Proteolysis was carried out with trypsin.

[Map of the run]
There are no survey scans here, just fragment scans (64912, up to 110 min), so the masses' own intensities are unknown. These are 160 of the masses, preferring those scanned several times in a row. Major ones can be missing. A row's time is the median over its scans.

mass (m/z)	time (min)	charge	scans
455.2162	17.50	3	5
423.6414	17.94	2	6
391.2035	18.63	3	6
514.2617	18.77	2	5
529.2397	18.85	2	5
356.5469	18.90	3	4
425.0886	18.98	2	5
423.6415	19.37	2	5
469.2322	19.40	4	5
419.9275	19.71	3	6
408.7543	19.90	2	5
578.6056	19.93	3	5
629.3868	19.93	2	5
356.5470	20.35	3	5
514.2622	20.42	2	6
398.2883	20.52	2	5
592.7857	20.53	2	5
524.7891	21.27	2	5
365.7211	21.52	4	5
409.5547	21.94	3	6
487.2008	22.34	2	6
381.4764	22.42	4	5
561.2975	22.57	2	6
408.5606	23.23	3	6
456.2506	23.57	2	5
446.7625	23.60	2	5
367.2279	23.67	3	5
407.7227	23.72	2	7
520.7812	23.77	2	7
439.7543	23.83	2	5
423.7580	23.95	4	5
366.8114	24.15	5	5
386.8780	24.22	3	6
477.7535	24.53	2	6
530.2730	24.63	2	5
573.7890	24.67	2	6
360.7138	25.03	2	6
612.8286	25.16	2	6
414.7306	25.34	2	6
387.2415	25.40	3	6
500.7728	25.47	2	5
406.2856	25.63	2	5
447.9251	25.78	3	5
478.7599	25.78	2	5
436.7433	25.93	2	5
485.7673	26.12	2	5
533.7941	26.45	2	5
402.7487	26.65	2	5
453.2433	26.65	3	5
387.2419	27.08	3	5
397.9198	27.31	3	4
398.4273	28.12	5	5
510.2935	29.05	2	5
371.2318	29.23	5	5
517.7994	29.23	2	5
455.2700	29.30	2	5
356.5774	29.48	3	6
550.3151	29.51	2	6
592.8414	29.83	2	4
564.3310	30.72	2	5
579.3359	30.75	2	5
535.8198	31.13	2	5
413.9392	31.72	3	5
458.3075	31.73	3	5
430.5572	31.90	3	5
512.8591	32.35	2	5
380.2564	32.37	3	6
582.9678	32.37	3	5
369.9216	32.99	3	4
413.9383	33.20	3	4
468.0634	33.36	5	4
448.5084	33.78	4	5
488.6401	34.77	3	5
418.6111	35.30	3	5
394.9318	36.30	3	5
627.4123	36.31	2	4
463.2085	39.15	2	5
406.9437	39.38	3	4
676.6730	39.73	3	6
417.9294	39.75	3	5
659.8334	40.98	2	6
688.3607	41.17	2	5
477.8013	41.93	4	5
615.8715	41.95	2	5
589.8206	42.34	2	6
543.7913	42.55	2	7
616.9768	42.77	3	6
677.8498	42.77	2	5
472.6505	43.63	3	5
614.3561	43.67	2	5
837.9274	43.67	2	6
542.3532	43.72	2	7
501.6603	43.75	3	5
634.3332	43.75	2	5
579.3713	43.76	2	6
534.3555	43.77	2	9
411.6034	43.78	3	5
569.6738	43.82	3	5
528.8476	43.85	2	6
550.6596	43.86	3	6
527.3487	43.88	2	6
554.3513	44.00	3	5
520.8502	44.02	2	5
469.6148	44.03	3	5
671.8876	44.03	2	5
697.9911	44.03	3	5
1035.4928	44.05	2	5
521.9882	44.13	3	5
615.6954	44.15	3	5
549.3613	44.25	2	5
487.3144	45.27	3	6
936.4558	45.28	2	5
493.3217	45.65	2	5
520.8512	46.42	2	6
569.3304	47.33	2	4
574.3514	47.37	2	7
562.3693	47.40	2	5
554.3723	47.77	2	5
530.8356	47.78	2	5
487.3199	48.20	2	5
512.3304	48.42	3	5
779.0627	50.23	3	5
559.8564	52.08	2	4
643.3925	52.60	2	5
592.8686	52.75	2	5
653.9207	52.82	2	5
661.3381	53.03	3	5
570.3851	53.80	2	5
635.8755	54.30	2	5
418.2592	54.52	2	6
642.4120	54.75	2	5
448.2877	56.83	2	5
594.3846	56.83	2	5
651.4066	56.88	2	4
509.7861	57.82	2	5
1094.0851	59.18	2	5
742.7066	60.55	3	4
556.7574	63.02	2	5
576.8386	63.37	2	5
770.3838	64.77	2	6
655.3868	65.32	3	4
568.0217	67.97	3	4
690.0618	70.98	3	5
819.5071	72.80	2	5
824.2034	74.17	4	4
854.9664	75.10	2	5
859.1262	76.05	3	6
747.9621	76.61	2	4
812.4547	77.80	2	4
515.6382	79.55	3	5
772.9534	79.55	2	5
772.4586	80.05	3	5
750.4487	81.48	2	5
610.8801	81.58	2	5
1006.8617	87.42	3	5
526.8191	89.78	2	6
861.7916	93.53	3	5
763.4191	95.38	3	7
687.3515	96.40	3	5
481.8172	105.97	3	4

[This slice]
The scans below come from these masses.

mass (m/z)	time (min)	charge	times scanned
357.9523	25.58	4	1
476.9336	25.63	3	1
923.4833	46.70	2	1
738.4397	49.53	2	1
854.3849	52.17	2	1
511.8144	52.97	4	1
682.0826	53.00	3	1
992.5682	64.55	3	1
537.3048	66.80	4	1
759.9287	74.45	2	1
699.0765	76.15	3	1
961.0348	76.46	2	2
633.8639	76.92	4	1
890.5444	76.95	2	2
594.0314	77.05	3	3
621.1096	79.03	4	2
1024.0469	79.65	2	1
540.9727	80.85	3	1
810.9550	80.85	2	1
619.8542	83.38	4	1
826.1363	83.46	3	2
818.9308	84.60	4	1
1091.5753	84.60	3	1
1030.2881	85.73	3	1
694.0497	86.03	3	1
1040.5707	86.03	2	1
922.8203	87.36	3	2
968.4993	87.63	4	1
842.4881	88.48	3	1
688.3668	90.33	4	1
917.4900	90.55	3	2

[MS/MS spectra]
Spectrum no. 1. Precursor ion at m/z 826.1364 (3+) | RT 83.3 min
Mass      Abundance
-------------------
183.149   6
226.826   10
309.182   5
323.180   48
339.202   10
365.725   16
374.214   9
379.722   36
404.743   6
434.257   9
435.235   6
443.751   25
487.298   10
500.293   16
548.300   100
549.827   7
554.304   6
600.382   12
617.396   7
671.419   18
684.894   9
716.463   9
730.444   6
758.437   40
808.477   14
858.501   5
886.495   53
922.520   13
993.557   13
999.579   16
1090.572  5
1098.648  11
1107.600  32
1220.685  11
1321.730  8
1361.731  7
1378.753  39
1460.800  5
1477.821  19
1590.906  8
Potential peptides: {"[+304.2071]-ENPLQIVGTINANHALLAQR": "99%"}
Fragment matches: 548.300 b2 | 886.495 b5 | 758.437 b4 | 1378.753 y13 | 1107.600 y10 | 1477.821 y14 | 671.419 y6 | 999.579 b6 | 808.477 y7 | 993.557 y9 | 922.520 y8 | 600.382 y5 | 1220.685 y11 | 1098.648 b7 | 339.202 internal PLQ | 487.298 y4 | 434.257 b1 | 374.214 y3 | 1321.730 y12 | 1590.906 y15 | 1361.731 y13-NH3 | 730.444 a4 | 404.743 y7²⁺ | 554.304 y10²⁺ | 1090.572 y10-NH3 | 858.501 a5 | 1460.800 y14-NH3

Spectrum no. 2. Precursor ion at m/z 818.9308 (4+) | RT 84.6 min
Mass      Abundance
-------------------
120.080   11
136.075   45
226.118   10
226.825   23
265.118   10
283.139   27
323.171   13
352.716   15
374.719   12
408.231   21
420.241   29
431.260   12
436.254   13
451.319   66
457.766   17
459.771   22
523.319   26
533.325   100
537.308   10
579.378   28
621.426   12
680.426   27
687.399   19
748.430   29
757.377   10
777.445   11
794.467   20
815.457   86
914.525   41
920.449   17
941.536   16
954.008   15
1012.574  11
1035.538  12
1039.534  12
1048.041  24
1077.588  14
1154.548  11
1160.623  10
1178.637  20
Potential peptides: {"[+304.2071]-DIPGQVYTPPQLGTYYYAFNTQK[+304.2071]": "99%"}
Fragment matches: 533.325 b2 | 815.457 b5 | 451.319 y1 | 136.075 imm Y | 914.525 b6 | 420.241 b1 | 579.378 y2 | 680.426 y3 | 283.139 internal PGQ | 1048.041 y15²⁺ | 1178.637 b8 | 794.467 y4 | 687.399 b4 | 941.536 y5 | 1077.588 b7 | 323.171 internal PPQ | 436.254 internal PPQL | 1039.534 y15-NH3²⁺ | 120.080 imm F | 777.445 y4-NH3 | 1012.574 y6 | 226.118 internal PQ | 265.118 internal YT | 1160.623 b8-H2O

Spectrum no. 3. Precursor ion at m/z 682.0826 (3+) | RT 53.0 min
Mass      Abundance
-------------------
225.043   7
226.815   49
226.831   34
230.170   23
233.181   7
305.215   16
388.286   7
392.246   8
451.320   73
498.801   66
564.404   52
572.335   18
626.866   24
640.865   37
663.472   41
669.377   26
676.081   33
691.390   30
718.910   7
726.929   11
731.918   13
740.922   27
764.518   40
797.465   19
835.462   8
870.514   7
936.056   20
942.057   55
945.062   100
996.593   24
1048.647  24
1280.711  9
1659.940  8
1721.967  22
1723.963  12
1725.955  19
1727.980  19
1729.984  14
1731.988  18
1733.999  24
Potential peptides: {"[+304.2071]-SGK[+304.2071]DFHTVIK[+304.2071]": "99%"}
Fragment matches: 451.320 y1 | 498.801 b4²⁺ | 564.404 y2 | 663.472 y3 | 764.518 y4 | 640.865 b6²⁺ | 676.081 p-H2O³⁺ | 691.390 b7²⁺ | 740.922 b8²⁺ | 996.593 b4 | 1048.647 y6 | 797.465 b9²⁺ | 572.335 b5²⁺ | 305.215 tag ion | 731.918 b8-H2O²⁺ | 1280.711 b6 | 392.246 b1

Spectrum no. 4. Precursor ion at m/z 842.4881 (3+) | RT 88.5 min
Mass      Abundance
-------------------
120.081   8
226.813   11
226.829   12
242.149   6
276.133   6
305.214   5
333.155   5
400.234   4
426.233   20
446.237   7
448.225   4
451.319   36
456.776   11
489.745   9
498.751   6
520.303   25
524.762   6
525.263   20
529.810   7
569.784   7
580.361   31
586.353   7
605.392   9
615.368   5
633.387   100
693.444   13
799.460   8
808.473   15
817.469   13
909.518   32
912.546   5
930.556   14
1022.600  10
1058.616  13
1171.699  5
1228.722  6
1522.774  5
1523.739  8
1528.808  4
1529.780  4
Potential peptides: {"[+304.2071]-SQIPSLQLGFQITDLEK[+304.2071]": "99%"}
Fragment matches: 633.387 b3 | 451.319 y1 | 909.518 y5 | 580.361 y2 | 520.303 b2 | 426.233 internal QIPS | 808.473 y4 | 930.556 b6 | 693.444 y3 | 1058.616 b7 | 817.469 b5 | 1022.600 y6 | 605.392 a3 | 799.460 b5-H2O | 120.081 imm F | 446.237 internal QLGF | 276.133 internal FQ | 242.149 internal QI | 1228.722 b9 | 1171.699 b8 | 912.546 b6-H2O | 333.155 internal GFQ | 305.214 tag ion

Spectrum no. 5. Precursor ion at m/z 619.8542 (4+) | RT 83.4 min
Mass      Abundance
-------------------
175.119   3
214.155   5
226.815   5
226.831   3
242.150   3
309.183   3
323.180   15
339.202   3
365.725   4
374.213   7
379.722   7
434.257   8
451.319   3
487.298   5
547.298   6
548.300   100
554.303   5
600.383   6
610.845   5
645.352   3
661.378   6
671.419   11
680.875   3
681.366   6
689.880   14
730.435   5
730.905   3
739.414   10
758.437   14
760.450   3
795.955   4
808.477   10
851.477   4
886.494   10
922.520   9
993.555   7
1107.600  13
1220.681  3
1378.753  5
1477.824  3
The same neutral mass as scan 1, at another charge and at about the same time. Recurring here: that scan's y7, y8, y9, y10, y10²⁺, y11, y13 and y14.
Potential peptides: {"[+304.2071]-ENPLQIVGTINANHALLAQR": "99%"}
Fragment matches: 548.300 b2 | 758.437 b4 | 689.880 y13²⁺ | 1107.600 y10 | 671.419 y6 | 808.477 y7 | 886.494 b5 | 739.414 y14²⁺ | 922.520 y8 | 434.257 b1 | 993.555 y9 | 374.213 y3 | 681.366 y13-NH3²⁺ | 600.383 y5 | 487.298 y4 | 1378.753 y13 | 554.303 y10²⁺ | 214.155 internal LQ-CO | 610.845 y11²⁺ | 851.477 y16-NH3²⁺ | 795.955 y15²⁺ | 680.875 y13-H2O²⁺ | 1220.681 y11 | 175.119 y1 | 1477.824 y14 | 242.150 internal LQ | 339.202 internal PLQ | 645.352 b3 | 730.905 y14-NH3²⁺

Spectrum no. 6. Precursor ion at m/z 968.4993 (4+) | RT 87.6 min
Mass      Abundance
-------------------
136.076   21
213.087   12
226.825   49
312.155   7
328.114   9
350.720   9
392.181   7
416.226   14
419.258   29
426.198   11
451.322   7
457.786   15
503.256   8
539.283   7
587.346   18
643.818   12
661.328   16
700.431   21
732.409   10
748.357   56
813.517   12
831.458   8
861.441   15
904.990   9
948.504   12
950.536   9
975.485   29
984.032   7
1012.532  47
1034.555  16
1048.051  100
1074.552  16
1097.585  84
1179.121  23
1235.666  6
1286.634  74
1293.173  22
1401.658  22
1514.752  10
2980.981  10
Potential peptides: {"[+304.2071]-NPALITMFDRPTFSAGAVYIDPDVNISGTSPSGR": "99%"}
Fragment matches: 1048.051 b17²⁺ | 1097.585 b18²⁺ | 1286.634 y13 | 748.357 y8 | 1012.532 b16²⁺ | 419.258 b1 | 975.485 y10 | 1179.121 b19²⁺ | 1401.658 y14 | 1293.173 b21²⁺ | 136.076 imm Y | 700.431 b4 | 587.346 b3 | 661.328 y7 | 1074.552 y11 | 861.441 y9 | 416.226 y4 | 948.504 b14²⁺ | 643.818 y13²⁺ | 813.517 b5 | 213.087 internal DP | 426.198 internal PDVN | 732.409 b10²⁺ | 1514.752 y15 | 328.114 internal DPD | 904.990 b13²⁺ | 831.458 b12²⁺ | 503.256 y5 | 539.283 internal PDVNI | 984.032 b15²⁺ | 392.181 internal YID | 312.155 internal PDV | 1235.666 b20²⁺

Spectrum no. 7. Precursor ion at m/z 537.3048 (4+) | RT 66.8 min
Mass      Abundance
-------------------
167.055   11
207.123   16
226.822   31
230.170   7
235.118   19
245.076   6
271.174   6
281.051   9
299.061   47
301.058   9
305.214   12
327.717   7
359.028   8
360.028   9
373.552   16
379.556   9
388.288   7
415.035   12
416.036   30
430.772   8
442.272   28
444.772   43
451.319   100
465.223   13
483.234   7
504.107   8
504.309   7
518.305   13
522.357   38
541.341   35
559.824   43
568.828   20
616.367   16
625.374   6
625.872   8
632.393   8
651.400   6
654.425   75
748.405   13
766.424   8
Potential peptides: {"[+304.2071]-HVIPHFTIMDEAK[+304.2071]": "99%"}
Fragment matches: 451.319 y1 | 654.425 b3 | 444.772 b5²⁺ | 559.824 b7-H2O²⁺ | 522.357 y2 | 541.341 b2 | 442.272 b1 | 568.828 b7²⁺ | 235.118 internal PH | 207.123 internal PH-CO | 616.367 b8-H2O²⁺ | 518.305 b6²⁺ | 748.405 b10²⁺ | 305.214 tag ion | 379.556 b7³⁺ | 625.872 b8²⁺ isotope | 766.424 y4 | 327.717 b3²⁺ | 483.234 internal PHFT | 271.174 b2²⁺ | 245.076 internal DE | 625.374 b8²⁺ | 651.400 y3

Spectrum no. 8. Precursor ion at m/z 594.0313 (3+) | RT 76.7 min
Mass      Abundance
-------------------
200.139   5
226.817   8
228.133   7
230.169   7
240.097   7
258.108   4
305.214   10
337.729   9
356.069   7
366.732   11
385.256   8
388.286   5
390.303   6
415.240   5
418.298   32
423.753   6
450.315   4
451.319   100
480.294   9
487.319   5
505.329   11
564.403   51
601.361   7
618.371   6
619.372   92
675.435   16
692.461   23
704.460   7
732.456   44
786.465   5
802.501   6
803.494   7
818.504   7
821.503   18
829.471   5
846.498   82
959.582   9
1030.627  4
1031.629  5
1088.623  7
Potential peptides: {"[+304.2071]-ISNLNIEQLK[+304.2071]": "99%"}
Fragment matches: 451.319 y1 | 619.372 b3 | 846.498 b5 | 564.403 y2 | 732.456 b4 | 418.298 b1 | 692.461 y3 | 821.503 y4 | 675.435 y3-NH3 | 505.329 b2 | 305.214 tag ion | 959.582 b6 | 704.460 a4 | 228.133 internal NL | 1088.623 b7 | 803.494 y4-H2O | 818.504 a5 | 601.361 b3-H2O | 240.097 internal EQ-H2O | 390.303 a1 | 200.139 internal NL-CO | 829.471 b5-NH3 | 487.319 b2-H2O | 1031.629 y6-H2O isotope | 1030.627 y6-H2O | 258.108 internal EQ

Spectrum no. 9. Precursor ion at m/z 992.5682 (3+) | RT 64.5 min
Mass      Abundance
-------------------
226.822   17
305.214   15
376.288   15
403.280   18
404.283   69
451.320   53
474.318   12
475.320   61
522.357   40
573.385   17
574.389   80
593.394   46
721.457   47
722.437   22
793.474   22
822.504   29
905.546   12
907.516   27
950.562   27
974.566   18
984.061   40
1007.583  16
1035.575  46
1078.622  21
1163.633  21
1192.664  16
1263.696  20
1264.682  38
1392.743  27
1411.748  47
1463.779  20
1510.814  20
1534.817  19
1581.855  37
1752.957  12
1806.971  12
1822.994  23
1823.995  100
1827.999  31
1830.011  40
Potential peptides: no peptide assigned
A peptide near this m/z would explain some peaks: [+304.2071]-VAVFTQGANAEAAK[+304.2071] (2+), giving 451.320 y1 | 475.320 b2 | 522.357 y2 | 574.389 b3 | 593.394 y3 | 721.457 b4 | 722.437 y4 | 793.474 y5 | 822.504 b5 | 907.516 y6 | 950.562 b6 | 1007.583 b7 | 1035.575 y8 | 1078.622 b8 | 1163.633 y9 | 1192.664 b9 | 1263.696 b10 | 1264.682 y10 | 1392.743 b11 | 1411.748 y11 | 1463.779 b12 | 1510.814 y12 | 1534.817 b13 | 1581.855 y13

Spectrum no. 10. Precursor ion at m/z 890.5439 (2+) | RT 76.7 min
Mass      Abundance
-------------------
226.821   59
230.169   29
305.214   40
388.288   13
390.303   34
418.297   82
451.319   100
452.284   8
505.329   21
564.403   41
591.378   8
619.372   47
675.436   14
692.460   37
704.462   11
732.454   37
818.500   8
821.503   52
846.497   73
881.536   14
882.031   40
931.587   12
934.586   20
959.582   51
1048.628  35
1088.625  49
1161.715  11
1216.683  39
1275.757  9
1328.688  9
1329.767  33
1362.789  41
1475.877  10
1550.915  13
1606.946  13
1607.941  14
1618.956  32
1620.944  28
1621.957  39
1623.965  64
The same neutral mass as scan 8, in a different charge state and at about the same time. Recurring here: that scan's b4, b5, b6, b7, y1, y2, y3 and y4.
Potential peptides: {"[+304.2071]-ISNLNIEQLK[+304.2071]": "99%"}
Fragment matches: 451.319 y1 | 418.297 b1 | 846.497 b5 | 821.503 y4 | 959.582 b6 | 1088.625 b7 | 619.372 b3 | 1362.789 y9 | 564.403 y2 | 305.214 tag ion | 882.031 p-NH3²⁺ | 1216.683 b8 | 692.460 y3 | 732.454 b4 | 1048.628 y6 | 390.303 a1 | 1329.767 b9 | 505.329 b2 | 934.586 y5 | 881.536 p-H2O²⁺ | 675.436 y3-NH3 | 931.587 a6 | 1161.715 y7 | 704.462 a4 | 1275.757 y8 | 818.500 a5 | 591.378 a3

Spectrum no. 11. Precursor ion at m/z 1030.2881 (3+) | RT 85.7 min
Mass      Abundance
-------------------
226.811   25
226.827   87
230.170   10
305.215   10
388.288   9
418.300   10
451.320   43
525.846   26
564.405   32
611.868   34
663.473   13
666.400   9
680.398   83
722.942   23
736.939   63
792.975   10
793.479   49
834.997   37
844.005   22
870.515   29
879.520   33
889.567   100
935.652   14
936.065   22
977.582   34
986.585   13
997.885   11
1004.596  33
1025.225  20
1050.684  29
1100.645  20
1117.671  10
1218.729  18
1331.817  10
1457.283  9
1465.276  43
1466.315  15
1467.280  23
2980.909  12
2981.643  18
Potential peptides: {"[+304.2071]-VK[+304.2071]VN[+0.9840]GDHLITALTIDPEVLK[+304.2071]": "99%"}
Fragment matches: 889.567 y5 | 680.398 b7²⁺ | 736.939 b8²⁺ | 793.479 b9²⁺ | 451.320 y1 | 834.997 b10-H2O²⁺ | 611.868 b6²⁺ | 977.582 b13-H2O²⁺ | 879.520 b11²⁺ | 1004.596 y6 | 564.405 y2 | 1050.684 b4 | 870.515 b11-H2O²⁺ | 525.846 b4²⁺ | 936.065 b12²⁺ | 844.005 b10²⁺ | 1100.645 b15²⁺ | 1218.729 y8 | 935.652 b3 | 663.473 y3 | 986.585 b13²⁺ | 1331.817 y9 | 1117.671 y7 | 305.215 tag ion

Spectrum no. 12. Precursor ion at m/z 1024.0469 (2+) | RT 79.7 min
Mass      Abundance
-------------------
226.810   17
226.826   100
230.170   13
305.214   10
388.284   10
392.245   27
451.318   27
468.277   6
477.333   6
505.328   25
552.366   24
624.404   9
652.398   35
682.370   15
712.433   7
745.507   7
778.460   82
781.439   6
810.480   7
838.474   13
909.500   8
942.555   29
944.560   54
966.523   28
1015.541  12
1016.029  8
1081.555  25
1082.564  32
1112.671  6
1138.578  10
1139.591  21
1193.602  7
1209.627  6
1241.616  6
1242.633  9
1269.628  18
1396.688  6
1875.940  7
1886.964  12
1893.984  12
Potential peptides: {"[+304.2071]-SLFWQDGMPETK[+304.2071]": "99%"}
Fragment matches: 778.460 y4 | 652.398 b3 | 1082.564 b6 isotope | 966.523 b5 | 392.245 b1 | 451.318 y1 | 1081.555 b6 | 505.328 b2 | 552.366 y2 | 1269.628 b8 | 838.474 b4 | 1138.578 b7 | 305.214 tag ion | 624.404 a3 | 909.500 y5 | 810.480 a4 | 477.333 a2

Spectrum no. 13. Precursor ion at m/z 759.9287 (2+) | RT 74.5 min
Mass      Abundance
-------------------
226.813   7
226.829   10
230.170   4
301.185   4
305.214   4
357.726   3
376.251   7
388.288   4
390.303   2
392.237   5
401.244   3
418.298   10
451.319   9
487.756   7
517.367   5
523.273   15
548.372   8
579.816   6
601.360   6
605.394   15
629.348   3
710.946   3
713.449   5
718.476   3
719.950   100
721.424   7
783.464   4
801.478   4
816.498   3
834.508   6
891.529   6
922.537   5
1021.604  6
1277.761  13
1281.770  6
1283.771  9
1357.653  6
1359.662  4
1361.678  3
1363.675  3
Potential peptides: no peptide assigned

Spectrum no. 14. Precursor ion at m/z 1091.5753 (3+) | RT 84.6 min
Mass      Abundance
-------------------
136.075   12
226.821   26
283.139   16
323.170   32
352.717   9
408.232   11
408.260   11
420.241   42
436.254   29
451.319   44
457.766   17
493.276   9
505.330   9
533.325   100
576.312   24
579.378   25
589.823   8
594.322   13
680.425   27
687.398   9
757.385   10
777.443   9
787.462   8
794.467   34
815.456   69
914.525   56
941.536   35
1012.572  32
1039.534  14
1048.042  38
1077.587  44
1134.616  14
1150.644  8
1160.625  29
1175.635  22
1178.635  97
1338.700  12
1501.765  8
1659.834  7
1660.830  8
The same neutral mass as scan 2, at another charge and at about the same time. Shared peaks include that scan's b8, y1, y2, y3, y4, y5, y6 and y15²⁺.
Potential peptides: {"[+304.2071]-DIPGQVYTPPQLGTYYYAFNTQK[+304.2071]": "99%"}
Fragment matches: 533.325 b2 | 1178.635 b8 | 815.456 b5 | 914.525 b6 | 1077.587 b7 | 451.319 y1 | 420.241 b1 | 1048.042 y15²⁺ | 941.536 y5 | 794.467 y4 | 323.170 internal PPQ | 1012.572 y6 | 1160.625 b8-H2O | 436.254 internal PPQL | 680.425 y3 | 579.378 y2 | 1175.635 y7 | 283.139 internal PGQ | 1039.534 y15-NH3²⁺ | 594.322 internal PPQLGT | 1338.700 y8 | 136.075 imm Y | 505.330 a2 | 493.276 internal PPQLG | 687.398 b4 | 777.443 y4-NH3 | 1660.830 y11 isotope | 787.462 a5 | 1150.644 a8 | 1501.765 y9 | 1659.834 y11

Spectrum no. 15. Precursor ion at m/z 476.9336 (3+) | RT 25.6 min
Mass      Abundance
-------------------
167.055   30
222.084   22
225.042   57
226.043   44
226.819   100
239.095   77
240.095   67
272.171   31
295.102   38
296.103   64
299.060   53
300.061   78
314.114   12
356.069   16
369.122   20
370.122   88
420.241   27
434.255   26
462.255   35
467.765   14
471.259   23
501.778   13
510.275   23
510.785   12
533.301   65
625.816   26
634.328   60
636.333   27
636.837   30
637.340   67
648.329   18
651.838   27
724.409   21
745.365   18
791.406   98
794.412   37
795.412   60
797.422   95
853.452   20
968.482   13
Potential peptides: {"[+304.2071]-RDETLTHPR": "90%"}
Fragment matches: 272.171 y2 | 510.275 y4 | 471.259 p-NH3³⁺ | 724.409 y6 | 853.452 y7 | 501.778 b6-H2O²⁺ | 968.482 y8 | 510.785 b6²⁺

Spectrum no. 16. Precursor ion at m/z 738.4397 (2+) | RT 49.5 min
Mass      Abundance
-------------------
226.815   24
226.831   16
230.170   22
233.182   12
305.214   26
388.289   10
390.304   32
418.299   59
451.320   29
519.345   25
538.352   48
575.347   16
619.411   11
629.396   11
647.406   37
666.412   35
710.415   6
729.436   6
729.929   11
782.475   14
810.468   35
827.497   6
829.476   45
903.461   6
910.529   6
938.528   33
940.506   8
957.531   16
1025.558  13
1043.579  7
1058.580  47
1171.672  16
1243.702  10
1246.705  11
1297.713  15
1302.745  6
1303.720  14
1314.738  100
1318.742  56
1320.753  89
Potential peptides: {"[+304.2071]-LTQYQSK[+304.2071]": "99%"}
Fragment matches: 418.299 b1 | 538.352 y2 | 1058.580 y6 | 829.476 y4 | 647.406 b3 | 810.468 b4 | 666.412 y3 | 938.528 b5 | 390.304 a1 | 451.320 y1 | 305.214 tag ion | 519.345 b2 | 957.531 y5 | 782.475 a4 | 1025.558 b6 | 619.411 a3 | 629.396 b3-H2O | 729.929 p-NH3²⁺ | 940.506 y5-NH3 | 729.436 p-H2O²⁺ | 910.529 a5

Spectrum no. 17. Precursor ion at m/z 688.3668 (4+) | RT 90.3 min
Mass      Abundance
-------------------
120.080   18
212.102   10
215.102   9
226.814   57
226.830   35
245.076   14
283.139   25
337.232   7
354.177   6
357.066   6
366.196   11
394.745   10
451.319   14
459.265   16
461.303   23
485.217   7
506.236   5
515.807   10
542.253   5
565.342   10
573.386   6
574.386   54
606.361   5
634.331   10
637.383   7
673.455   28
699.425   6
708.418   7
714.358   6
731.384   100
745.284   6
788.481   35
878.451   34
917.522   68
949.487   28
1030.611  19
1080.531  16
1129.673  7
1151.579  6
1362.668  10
Potential peptides: {"[+304.2071]-GVIVDELVSTAPNAMAFPSMQIR": "99%"}
Fragment matches: 731.384 y6 | 917.522 b6 | 574.386 b3 | 788.481 b5 | 878.451 y7 | 673.455 b4 | 949.487 y8 | 283.139 internal APN | 461.303 b2 | 1030.611 b7 | 120.080 imm F | 1080.531 y9 | 245.076 internal DE | 366.196 y6²⁺ | 634.331 y5 | 212.102 internal PN | 1362.668 y12 | 215.102 internal VD | 1129.673 b8 | 485.217 internal PNAMA | 354.177 internal APNA | 714.358 y6-NH3

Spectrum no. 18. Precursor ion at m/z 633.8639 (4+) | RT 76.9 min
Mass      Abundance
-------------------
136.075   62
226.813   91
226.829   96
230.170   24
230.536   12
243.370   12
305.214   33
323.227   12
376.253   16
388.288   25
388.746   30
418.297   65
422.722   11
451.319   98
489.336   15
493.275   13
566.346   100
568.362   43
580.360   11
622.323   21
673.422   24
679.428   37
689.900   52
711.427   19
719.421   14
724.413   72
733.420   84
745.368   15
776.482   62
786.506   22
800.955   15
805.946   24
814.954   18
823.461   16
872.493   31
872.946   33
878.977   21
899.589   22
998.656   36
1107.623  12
Potential peptides: {"[+304.2071]-LPASILVHENSYQPLDK[+304.2071]": "98%"}
Fragment matches: 566.346 y2 | 451.319 y1 | 733.420 b11²⁺ | 724.413 b11-H2O²⁺ | 418.297 b1 | 776.482 y4 | 136.075 imm Y | 689.900 b10²⁺ | 568.362 b8²⁺ | 679.428 y3 | 998.656 b7 | 305.214 tag ion | 388.746 y4²⁺ | 805.946 b12-H2O²⁺ | 673.422 b4 | 899.589 b6 | 786.506 b5 | 878.977 b13²⁺ | 814.954 b12²⁺

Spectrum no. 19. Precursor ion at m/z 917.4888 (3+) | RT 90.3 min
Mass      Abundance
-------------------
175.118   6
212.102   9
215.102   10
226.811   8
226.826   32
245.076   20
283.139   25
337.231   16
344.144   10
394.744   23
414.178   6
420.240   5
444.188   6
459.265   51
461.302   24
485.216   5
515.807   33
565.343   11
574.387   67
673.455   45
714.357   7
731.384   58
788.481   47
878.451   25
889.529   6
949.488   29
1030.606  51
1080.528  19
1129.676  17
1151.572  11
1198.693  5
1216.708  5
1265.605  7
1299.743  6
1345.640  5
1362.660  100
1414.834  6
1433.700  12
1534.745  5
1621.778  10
The same neutral mass as scan 17, in a different charge state and at about the same time. Recurring here: scan 17's b5, b7, b8, y6, y7, y8, y9 and y12.
Potential peptides: {"[+304.2071]-GVIVDELVSTAPNAMAFPSMQIR": "99%"}
Fragment matches: 1362.660 y12 | 574.387 b3 | 731.384 y6 | 1030.606 b7 | 788.481 b5 | 673.455 b4 | 949.488 y8 | 878.451 y7 | 283.139 internal APN | 461.302 b2 | 245.076 internal DE | 1080.528 y9 | 1129.676 b8 | 1433.700 y13 | 1151.572 y10 | 215.102 internal VD | 344.144 internal VDE | 1621.778 y15 | 212.102 internal PN | 714.357 y6-NH3 | 1265.605 y11 | 1299.743 b10-H2O | 175.118 y1 | 444.188 internal PSMQ | 414.178 internal PNAM | 1534.745 y14 | 485.216 internal PNAMA | 1216.708 b9 | 1198.693 b9-H2O | 1345.640 y12-NH3

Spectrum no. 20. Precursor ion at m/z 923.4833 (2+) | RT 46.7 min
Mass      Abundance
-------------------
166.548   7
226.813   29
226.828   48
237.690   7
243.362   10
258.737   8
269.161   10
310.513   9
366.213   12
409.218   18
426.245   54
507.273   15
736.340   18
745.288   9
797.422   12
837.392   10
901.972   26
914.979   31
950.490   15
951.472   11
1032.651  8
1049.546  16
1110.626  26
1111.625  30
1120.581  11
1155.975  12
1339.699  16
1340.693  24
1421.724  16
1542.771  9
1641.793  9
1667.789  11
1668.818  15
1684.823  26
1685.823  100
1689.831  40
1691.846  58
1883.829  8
Potential peptides: {"[+304.2071]-SDNDTIVAQATPPGR": "99%"}
Fragment matches: 426.245 y4 | 914.979 p-NH3²⁺ | 1111.625 y11 isotope | 1110.626 y11 | 1340.693 y13 isotope | 736.340 b4 | 409.218 y4-NH3 | 1339.699 y13 | 1049.546 b7 | 507.273 b2 | 797.422 y8 | 1120.581 b8 | 837.392 b5

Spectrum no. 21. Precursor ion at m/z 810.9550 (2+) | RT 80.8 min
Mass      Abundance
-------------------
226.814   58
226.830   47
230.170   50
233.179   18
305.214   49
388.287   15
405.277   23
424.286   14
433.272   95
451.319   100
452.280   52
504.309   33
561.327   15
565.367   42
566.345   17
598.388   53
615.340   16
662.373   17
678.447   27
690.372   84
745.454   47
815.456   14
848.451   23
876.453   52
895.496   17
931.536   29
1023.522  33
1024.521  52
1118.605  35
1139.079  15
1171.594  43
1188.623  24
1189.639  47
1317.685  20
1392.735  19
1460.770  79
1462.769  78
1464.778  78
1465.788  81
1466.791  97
Potential peptides: {"[+304.2071]-QAGEWFFK[+304.2071]": "99%"}
Fragment matches: 451.319 y1 | 433.272 b1 | 690.372 b4 | 598.388 y2 | 876.453 b5 | 305.214 tag ion | 745.454 y3 | 504.309 b2 | 1023.522 b6 | 931.536 y4 | 848.451 a5 | 405.277 a1 | 561.327 b3

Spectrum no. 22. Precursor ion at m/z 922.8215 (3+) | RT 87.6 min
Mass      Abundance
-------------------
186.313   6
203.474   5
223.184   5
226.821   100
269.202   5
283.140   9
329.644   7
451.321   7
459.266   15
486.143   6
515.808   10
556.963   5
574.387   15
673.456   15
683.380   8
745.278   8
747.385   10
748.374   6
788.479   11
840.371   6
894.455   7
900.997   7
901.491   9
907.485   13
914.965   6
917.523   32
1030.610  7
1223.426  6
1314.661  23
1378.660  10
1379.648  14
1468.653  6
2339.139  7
Relative to scan 19, this peptide measures about 16.00 Da heavier. The peaks in common include that scan's b3, b4, b5 and b7. Shifted by that mass: scan 19's y6 to 747.385, y7 to 894.455, y12 to 1378.660.
Potential peptides: {"[+304.2071]-GVIVDELVSTAPNAMAFPSM[+15.9949]QIR": "90%"}
Fragment matches: 917.523 b6 | 1314.661 y12-CH4SO | 673.456 b4 | 574.387 b3 | 788.479 b5 | 747.385 y6 | 1378.660 y12 | 901.491 y8-CH4SO | 283.140 internal APN | 683.380 y6-CH4SO | 1030.610 b7 | 894.455 y7

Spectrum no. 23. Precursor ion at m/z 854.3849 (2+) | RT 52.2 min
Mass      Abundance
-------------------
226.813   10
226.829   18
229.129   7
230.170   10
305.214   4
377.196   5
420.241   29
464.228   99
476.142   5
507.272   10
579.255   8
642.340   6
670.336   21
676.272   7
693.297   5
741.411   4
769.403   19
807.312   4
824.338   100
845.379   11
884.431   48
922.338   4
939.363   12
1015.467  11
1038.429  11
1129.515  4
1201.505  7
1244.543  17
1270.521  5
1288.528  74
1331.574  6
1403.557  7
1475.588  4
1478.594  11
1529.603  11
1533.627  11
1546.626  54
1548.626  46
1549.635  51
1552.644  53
Potential peptides: {"[+304.2071]-DSYVDMNDSMAR": "99%"}
Fragment matches: 824.338 y7 | 464.228 y4 | 1288.528 y11 | 884.431 b5 | 420.241 b1 | 670.336 b3 | 769.403 b4 | 1244.543 b8 | 939.363 y8 | 1038.429 y9 | 845.379 p-H2O²⁺ | 1015.467 b6 | 507.272 b2 | 579.255 y5 | 1201.505 y10 | 229.129 y2-NH3 | 676.272 y6-NH3 | 642.340 a3 | 1331.574 b9 | 1270.521 y11-H2O | 693.297 y6 | 377.196 y3 | 476.142 internal DMND | 922.338 y8-NH3 | 807.312 y7-NH3 | 305.214 tag ion | 1129.515 b7 | 741.411 a4

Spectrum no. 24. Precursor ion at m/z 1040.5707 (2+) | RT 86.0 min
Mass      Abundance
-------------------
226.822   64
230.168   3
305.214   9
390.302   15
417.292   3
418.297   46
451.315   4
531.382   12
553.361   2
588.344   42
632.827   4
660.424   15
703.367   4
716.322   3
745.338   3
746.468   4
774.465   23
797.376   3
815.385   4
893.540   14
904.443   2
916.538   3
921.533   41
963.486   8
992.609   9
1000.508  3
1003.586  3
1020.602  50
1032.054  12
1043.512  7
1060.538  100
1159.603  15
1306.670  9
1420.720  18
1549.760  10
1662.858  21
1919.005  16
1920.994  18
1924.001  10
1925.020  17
Potential peptides: {"[+304.2071]-ILENFVPPYDATAVAR": "99%"}
Fragment matches: 1060.538 y10 | 1020.602 b6 | 418.297 b1 | 588.344 y6 | 921.533 b5 | 774.465 b4 | 1420.720 y13 | 1159.603 y11 | 390.302 a1 | 660.424 b3 | 893.540 a5 | 1032.054 p-NH3²⁺ | 531.382 b2 | 1549.760 y14 | 992.609 a6 | 305.214 tag ion | 1306.670 y12 | 963.486 y9 | 1043.512 y10-NH3 | 746.468 a4 | 703.367 y7

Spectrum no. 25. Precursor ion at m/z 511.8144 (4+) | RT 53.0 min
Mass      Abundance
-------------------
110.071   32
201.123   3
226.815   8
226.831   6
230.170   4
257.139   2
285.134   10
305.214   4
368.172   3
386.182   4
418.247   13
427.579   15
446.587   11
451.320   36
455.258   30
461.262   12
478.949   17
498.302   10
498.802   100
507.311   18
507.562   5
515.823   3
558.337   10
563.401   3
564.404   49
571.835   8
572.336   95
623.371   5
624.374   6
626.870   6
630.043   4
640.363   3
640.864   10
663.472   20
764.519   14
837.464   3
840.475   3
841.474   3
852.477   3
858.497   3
Same neutral mass as scan 3, at another charge and at about the same time. Recurring here: scan 3's b4²⁺, b5²⁺, b6²⁺, y1, y2, y3 and y4.
Potential peptides: {"[+304.2071]-SGK[+304.2071]DFHTVIK[+304.2071]": "99%"}
Fragment matches: 498.802 b4²⁺ | 572.336 b5²⁺ | 564.404 y2 | 451.320 y1 | 110.071 imm H | 663.472 y3 | 507.311 p-H2O⁴⁺ | 427.579 b6³⁺ | 764.519 y4 | 461.262 b7³⁺ | 285.134 internal FH | 640.864 b6²⁺ | 507.562 p-NH3⁴⁺ | 305.214 tag ion | 386.182 internal FHT | 515.823 y6-H2O²⁺ | 368.172 internal FHT-H2O | 201.123 internal TV | 257.139 internal FH-CO

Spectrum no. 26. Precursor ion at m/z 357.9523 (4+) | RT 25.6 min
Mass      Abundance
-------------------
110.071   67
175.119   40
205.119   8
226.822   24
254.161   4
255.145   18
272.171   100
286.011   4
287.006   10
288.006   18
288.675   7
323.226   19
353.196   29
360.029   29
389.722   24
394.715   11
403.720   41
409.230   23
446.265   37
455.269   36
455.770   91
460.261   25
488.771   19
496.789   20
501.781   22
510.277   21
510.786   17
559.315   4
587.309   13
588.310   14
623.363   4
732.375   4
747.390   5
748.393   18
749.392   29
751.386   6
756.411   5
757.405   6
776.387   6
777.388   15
The same neutral mass as scan 15, at another charge and at about the same time. Shared peaks include scan 15's b6²⁺, y2 and y4.
Potential peptides: {"[+304.2071]-RDETLTHPR": "99%"}
Fragment matches: 272.171 y2 | 110.071 imm H | 403.720 b4²⁺ | 175.119 y1 | 353.196 b3²⁺ | 460.261 b5²⁺ | 409.230 y3 | 501.781 b6-H2O²⁺ | 510.277 y4 | 255.145 y2-NH3 | 510.786 b6²⁺ | 394.715 b4-H2O²⁺ | 205.119 y3²⁺ | 288.675 b2²⁺ | 254.161 y2-H2O | 623.363 y5 | 559.315 b2-NH3

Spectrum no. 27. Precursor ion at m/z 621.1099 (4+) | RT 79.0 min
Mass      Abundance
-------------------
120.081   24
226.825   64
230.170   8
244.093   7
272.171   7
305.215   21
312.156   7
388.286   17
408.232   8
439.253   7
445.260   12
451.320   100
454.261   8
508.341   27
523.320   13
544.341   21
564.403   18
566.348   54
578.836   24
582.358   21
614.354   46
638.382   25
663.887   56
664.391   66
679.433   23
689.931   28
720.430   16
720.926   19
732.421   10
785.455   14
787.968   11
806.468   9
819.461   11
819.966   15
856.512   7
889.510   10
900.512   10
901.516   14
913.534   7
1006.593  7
Potential peptides: {"[+304.2071]-K[+304.2071]GM[+15.9949]ASGAVIESFLDK[+304.2071]": "99%"}
Fragment matches: 451.320 y1 | 664.391 b8²⁺ isotope | 663.887 b8²⁺ | 566.348 y2 | 614.354 b7²⁺ | 578.836 b6²⁺ | 120.081 imm F | 679.433 y3 | 305.215 tag ion | 720.926 b9²⁺ isotope | 720.430 b9²⁺ | 819.966 b11-H2O²⁺ isotope | 819.461 b11-H2O²⁺ | 913.534 y5
Apparently also in the isolation window: [+304.2071]-YLGPATVYEIK[+304.2071] (3+), giving 564.403 y2 | 638.382 b3 | 806.468 b5 | 856.512 y4 | 1006.593 b7

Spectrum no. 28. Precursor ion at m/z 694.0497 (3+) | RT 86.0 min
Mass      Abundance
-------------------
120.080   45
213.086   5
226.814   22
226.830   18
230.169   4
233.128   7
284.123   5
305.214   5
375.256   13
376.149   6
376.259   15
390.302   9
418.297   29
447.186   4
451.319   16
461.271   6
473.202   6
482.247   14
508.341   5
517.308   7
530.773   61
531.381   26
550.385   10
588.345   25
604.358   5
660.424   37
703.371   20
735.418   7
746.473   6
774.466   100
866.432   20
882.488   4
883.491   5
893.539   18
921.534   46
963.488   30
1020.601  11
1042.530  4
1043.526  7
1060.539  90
The same neutral mass as scan 24, at another charge and at about the same time. Shared peaks include that scan's b3, b4, b5, b6, y6, y7, y9 and y10.
Potential peptides: {"[+304.2071]-ILENFVPPYDATAVAR": "99%"}
Fragment matches: 774.466 b4 | 1060.539 y10 | 530.773 y10²⁺ | 921.534 b5 | 120.080 imm F | 660.424 b3 | 963.488 y9 | 418.297 b1 | 531.381 b2 | 588.345 y6 | 866.432 y8 | 703.371 y7 | 893.539 a5 | 482.247 y9²⁺ | 1020.601 b6 | 390.302 a1 | 517.308 y5 | 746.473 a4 | 473.202 internal PPYD | 376.149 internal PYD | 305.214 tag ion | 447.186 internal PYDA | 1042.530 y10-H2O

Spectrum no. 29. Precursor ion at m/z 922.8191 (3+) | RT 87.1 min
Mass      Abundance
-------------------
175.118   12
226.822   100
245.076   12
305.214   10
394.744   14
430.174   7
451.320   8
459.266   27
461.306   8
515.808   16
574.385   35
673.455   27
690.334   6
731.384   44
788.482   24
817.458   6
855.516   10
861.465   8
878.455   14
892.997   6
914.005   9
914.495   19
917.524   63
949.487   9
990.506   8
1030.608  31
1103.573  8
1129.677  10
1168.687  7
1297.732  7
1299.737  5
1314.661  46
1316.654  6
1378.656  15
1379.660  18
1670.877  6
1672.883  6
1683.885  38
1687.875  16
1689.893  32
The same precursor as scan 22 and at about the same time. A modification may sit on another residue here, which would move the fragments between the two sites. Recurring here: scan 22's b3, b4, b5, b6, b7 and y12.
Potential peptides: {"[+304.2071]-GVIVDELVSTAPNAM[+15.9949]AFPSMQIR": "99%"}
Fragment matches: 917.524 b6 | 1314.661 y12-CH4SO | 731.384 y6 | 574.385 b3 | 1030.608 b7 | 673.455 b4 | 788.482 b5 | 1379.660 y12 isotope | 1378.656 y12 | 878.455 y7 | 175.118 y1 | 305.214 tag ion | 1129.677 b8 | 949.487 y8 | 461.306 b2 | 430.174 internal PNAM[+15.9949] | 1299.737 b10-H2O

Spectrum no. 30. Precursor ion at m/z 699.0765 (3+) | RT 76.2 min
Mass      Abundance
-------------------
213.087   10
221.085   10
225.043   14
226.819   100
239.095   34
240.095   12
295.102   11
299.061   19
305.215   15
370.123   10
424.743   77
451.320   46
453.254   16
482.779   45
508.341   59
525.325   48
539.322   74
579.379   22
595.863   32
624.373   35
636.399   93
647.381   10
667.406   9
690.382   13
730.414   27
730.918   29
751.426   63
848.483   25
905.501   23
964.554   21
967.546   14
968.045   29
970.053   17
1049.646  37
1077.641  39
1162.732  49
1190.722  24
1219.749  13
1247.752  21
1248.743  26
Potential peptides: {"[+304.2071]-RGEIFGLLGPN[+0.9840]GAGK[+304.2071]": "99%"}
Fragment matches: 636.399 y4 | 424.743 y6²⁺ | 539.322 b7²⁺ | 751.426 y5 | 508.341 y2 | 1162.732 a8 | 451.320 y1 | 482.779 b6²⁺ | 1077.641 b7 | 1049.646 a7 | 624.373 b9²⁺ | 595.863 b8²⁺ | 730.918 b11²⁺ isotope | 730.414 b11²⁺ | 848.483 y6 | 1190.722 b8 | 905.501 y7 | 579.379 y3 | 1247.752 b9 | 964.554 b6 | 453.254 y7²⁺ | 305.215 tag ion | 1219.749 a9 | 213.087 internal PN[+0.9840] | 647.381 b3

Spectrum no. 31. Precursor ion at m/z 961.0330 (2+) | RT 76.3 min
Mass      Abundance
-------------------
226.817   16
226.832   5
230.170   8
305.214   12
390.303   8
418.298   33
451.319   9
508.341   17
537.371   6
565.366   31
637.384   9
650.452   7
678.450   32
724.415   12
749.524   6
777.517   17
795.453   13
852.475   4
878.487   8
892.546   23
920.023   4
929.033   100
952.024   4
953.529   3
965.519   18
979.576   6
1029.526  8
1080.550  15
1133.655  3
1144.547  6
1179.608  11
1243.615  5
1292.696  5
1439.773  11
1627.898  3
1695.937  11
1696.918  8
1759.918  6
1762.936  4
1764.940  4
Potential peptides: {"[+304.2071]-LFIVDSM[+15.9949]ASEGK[+304.2071]": "99%"}
Fragment matches: 929.033 p-CH4SO²⁺ | 418.298 b1 | 678.450 b3 | 565.366 b2 | 892.546 b5 | 965.519 y7-CH4SO | 508.341 y2 | 777.517 b4 | 1080.550 y8-CH4SO | 795.453 y5 | 724.415 y4 | 305.214 tag ion | 1439.773 y11-CH4SO | 637.384 y3 | 451.319 y1 | 390.303 a1 | 1029.526 y7 | 878.487 y6-CH4SO | 650.452 a3 | 537.371 a2 | 749.524 a4 | 979.576 b6 | 1144.547 y8 | 1243.615 y9 | 1292.696 y10-CH4SO | 952.024 p-H2O²⁺ | 1133.655 b8-CH4SO

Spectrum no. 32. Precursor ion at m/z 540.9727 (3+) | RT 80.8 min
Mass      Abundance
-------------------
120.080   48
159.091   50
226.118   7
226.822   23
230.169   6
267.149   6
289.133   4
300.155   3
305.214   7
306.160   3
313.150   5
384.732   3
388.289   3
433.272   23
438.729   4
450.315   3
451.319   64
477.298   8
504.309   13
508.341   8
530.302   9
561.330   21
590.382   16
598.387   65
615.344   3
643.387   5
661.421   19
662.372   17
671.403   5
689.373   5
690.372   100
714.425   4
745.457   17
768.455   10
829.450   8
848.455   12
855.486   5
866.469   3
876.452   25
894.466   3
Same neutral mass as scan 21, in a different charge state and at about the same time. The peaks in common include scan 21's b1, b2, b3, b4, b5, y1, y2 and y3.
Potential peptides: {"[+304.2071]-QAGEWFFK[+304.2071]": "99%"}
Fragment matches: 690.372 b4 | 598.387 y2 | 451.319 y1 | 159.091 imm W | 120.080 imm F | 876.452 b5 | 433.272 b1 | 561.330 b3 | 745.457 y3 | 504.309 b2 | 848.455 a5 | 305.214 tag ion

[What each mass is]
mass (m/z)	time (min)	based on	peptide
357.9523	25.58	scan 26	[+304.2071]-RDETLTHPR
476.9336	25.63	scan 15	[+304.2071]-RDETLTHPR
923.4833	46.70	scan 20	[+304.2071]-SDNDTIVAQATPPGR
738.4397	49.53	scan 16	[+304.2071]-LTQYQSK[+304.2071]
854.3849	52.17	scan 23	[+304.2071]-DSYVDMNDSMAR
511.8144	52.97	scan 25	[+304.2071]-SGK[+304.2071]DFHTVIK[+304.2071]
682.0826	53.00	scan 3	[+304.2071]-SGK[+304.2071]DFHTVIK[+304.2071]
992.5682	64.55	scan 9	unknown
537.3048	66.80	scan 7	[+304.2071]-HVIPHFTIMDEAK[+304.2071]
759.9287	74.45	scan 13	unknown
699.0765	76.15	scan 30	[+304.2071]-RGEIFGLLGPN[+0.9840]GAGK[+304.2071]
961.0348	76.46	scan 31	[+304.2071]-LFIVDSM[+15.9949]ASEGK[+304.2071]
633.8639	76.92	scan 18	[+304.2071]-LPASILVHENSYQPLDK[+304.2071]
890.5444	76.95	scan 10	[+304.2071]-ISNLNIEQLK[+304.2071]
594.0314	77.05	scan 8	[+304.2071]-ISNLNIEQLK[+304.2071]
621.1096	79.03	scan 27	[+304.2071]-K[+304.2071]GM[+15.9949]ASGAVIESFLDK[+304.2071]
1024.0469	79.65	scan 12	[+304.2071]-SLFWQDGMPETK[+304.2071]
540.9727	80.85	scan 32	[+304.2071]-QAGEWFFK[+304.2071]
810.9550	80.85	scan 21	[+304.2071]-QAGEWFFK[+304.2071]
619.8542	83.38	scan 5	[+304.2071]-ENPLQIVGTINANHALLAQR
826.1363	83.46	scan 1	[+304.2071]-ENPLQIVGTINANHALLAQR
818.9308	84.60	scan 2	[+304.2071]-DIPGQVYTPPQLGTYYYAFNTQK[+304.2071]
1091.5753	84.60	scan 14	[+304.2071]-DIPGQVYTPPQLGTYYYAFNTQK[+304.2071]
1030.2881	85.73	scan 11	[+304.2071]-VK[+304.2071]VN[+0.9840]GDHLITALTIDPEVLK[+304.2071]
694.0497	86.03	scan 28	[+304.2071]-ILENFVPPYDATAVAR
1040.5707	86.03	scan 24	[+304.2071]-ILENFVPPYDATAVAR
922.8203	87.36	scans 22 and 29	[+304.2071]-GVIVDELVSTAPNAM[+15.9949]AFPSMQIR
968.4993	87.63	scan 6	[+304.2071]-NPALITMFDRPTFSAGAVYIDPDVNISGTSPSGR
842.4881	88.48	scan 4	[+304.2071]-SQIPSLQLGFQITDLEK[+304.2071]
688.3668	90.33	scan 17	[+304.2071]-GVIVDELVSTAPNAMAFPSMQIR
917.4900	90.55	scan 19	[+304.2071]-GVIVDELVSTAPNAMAFPSMQIR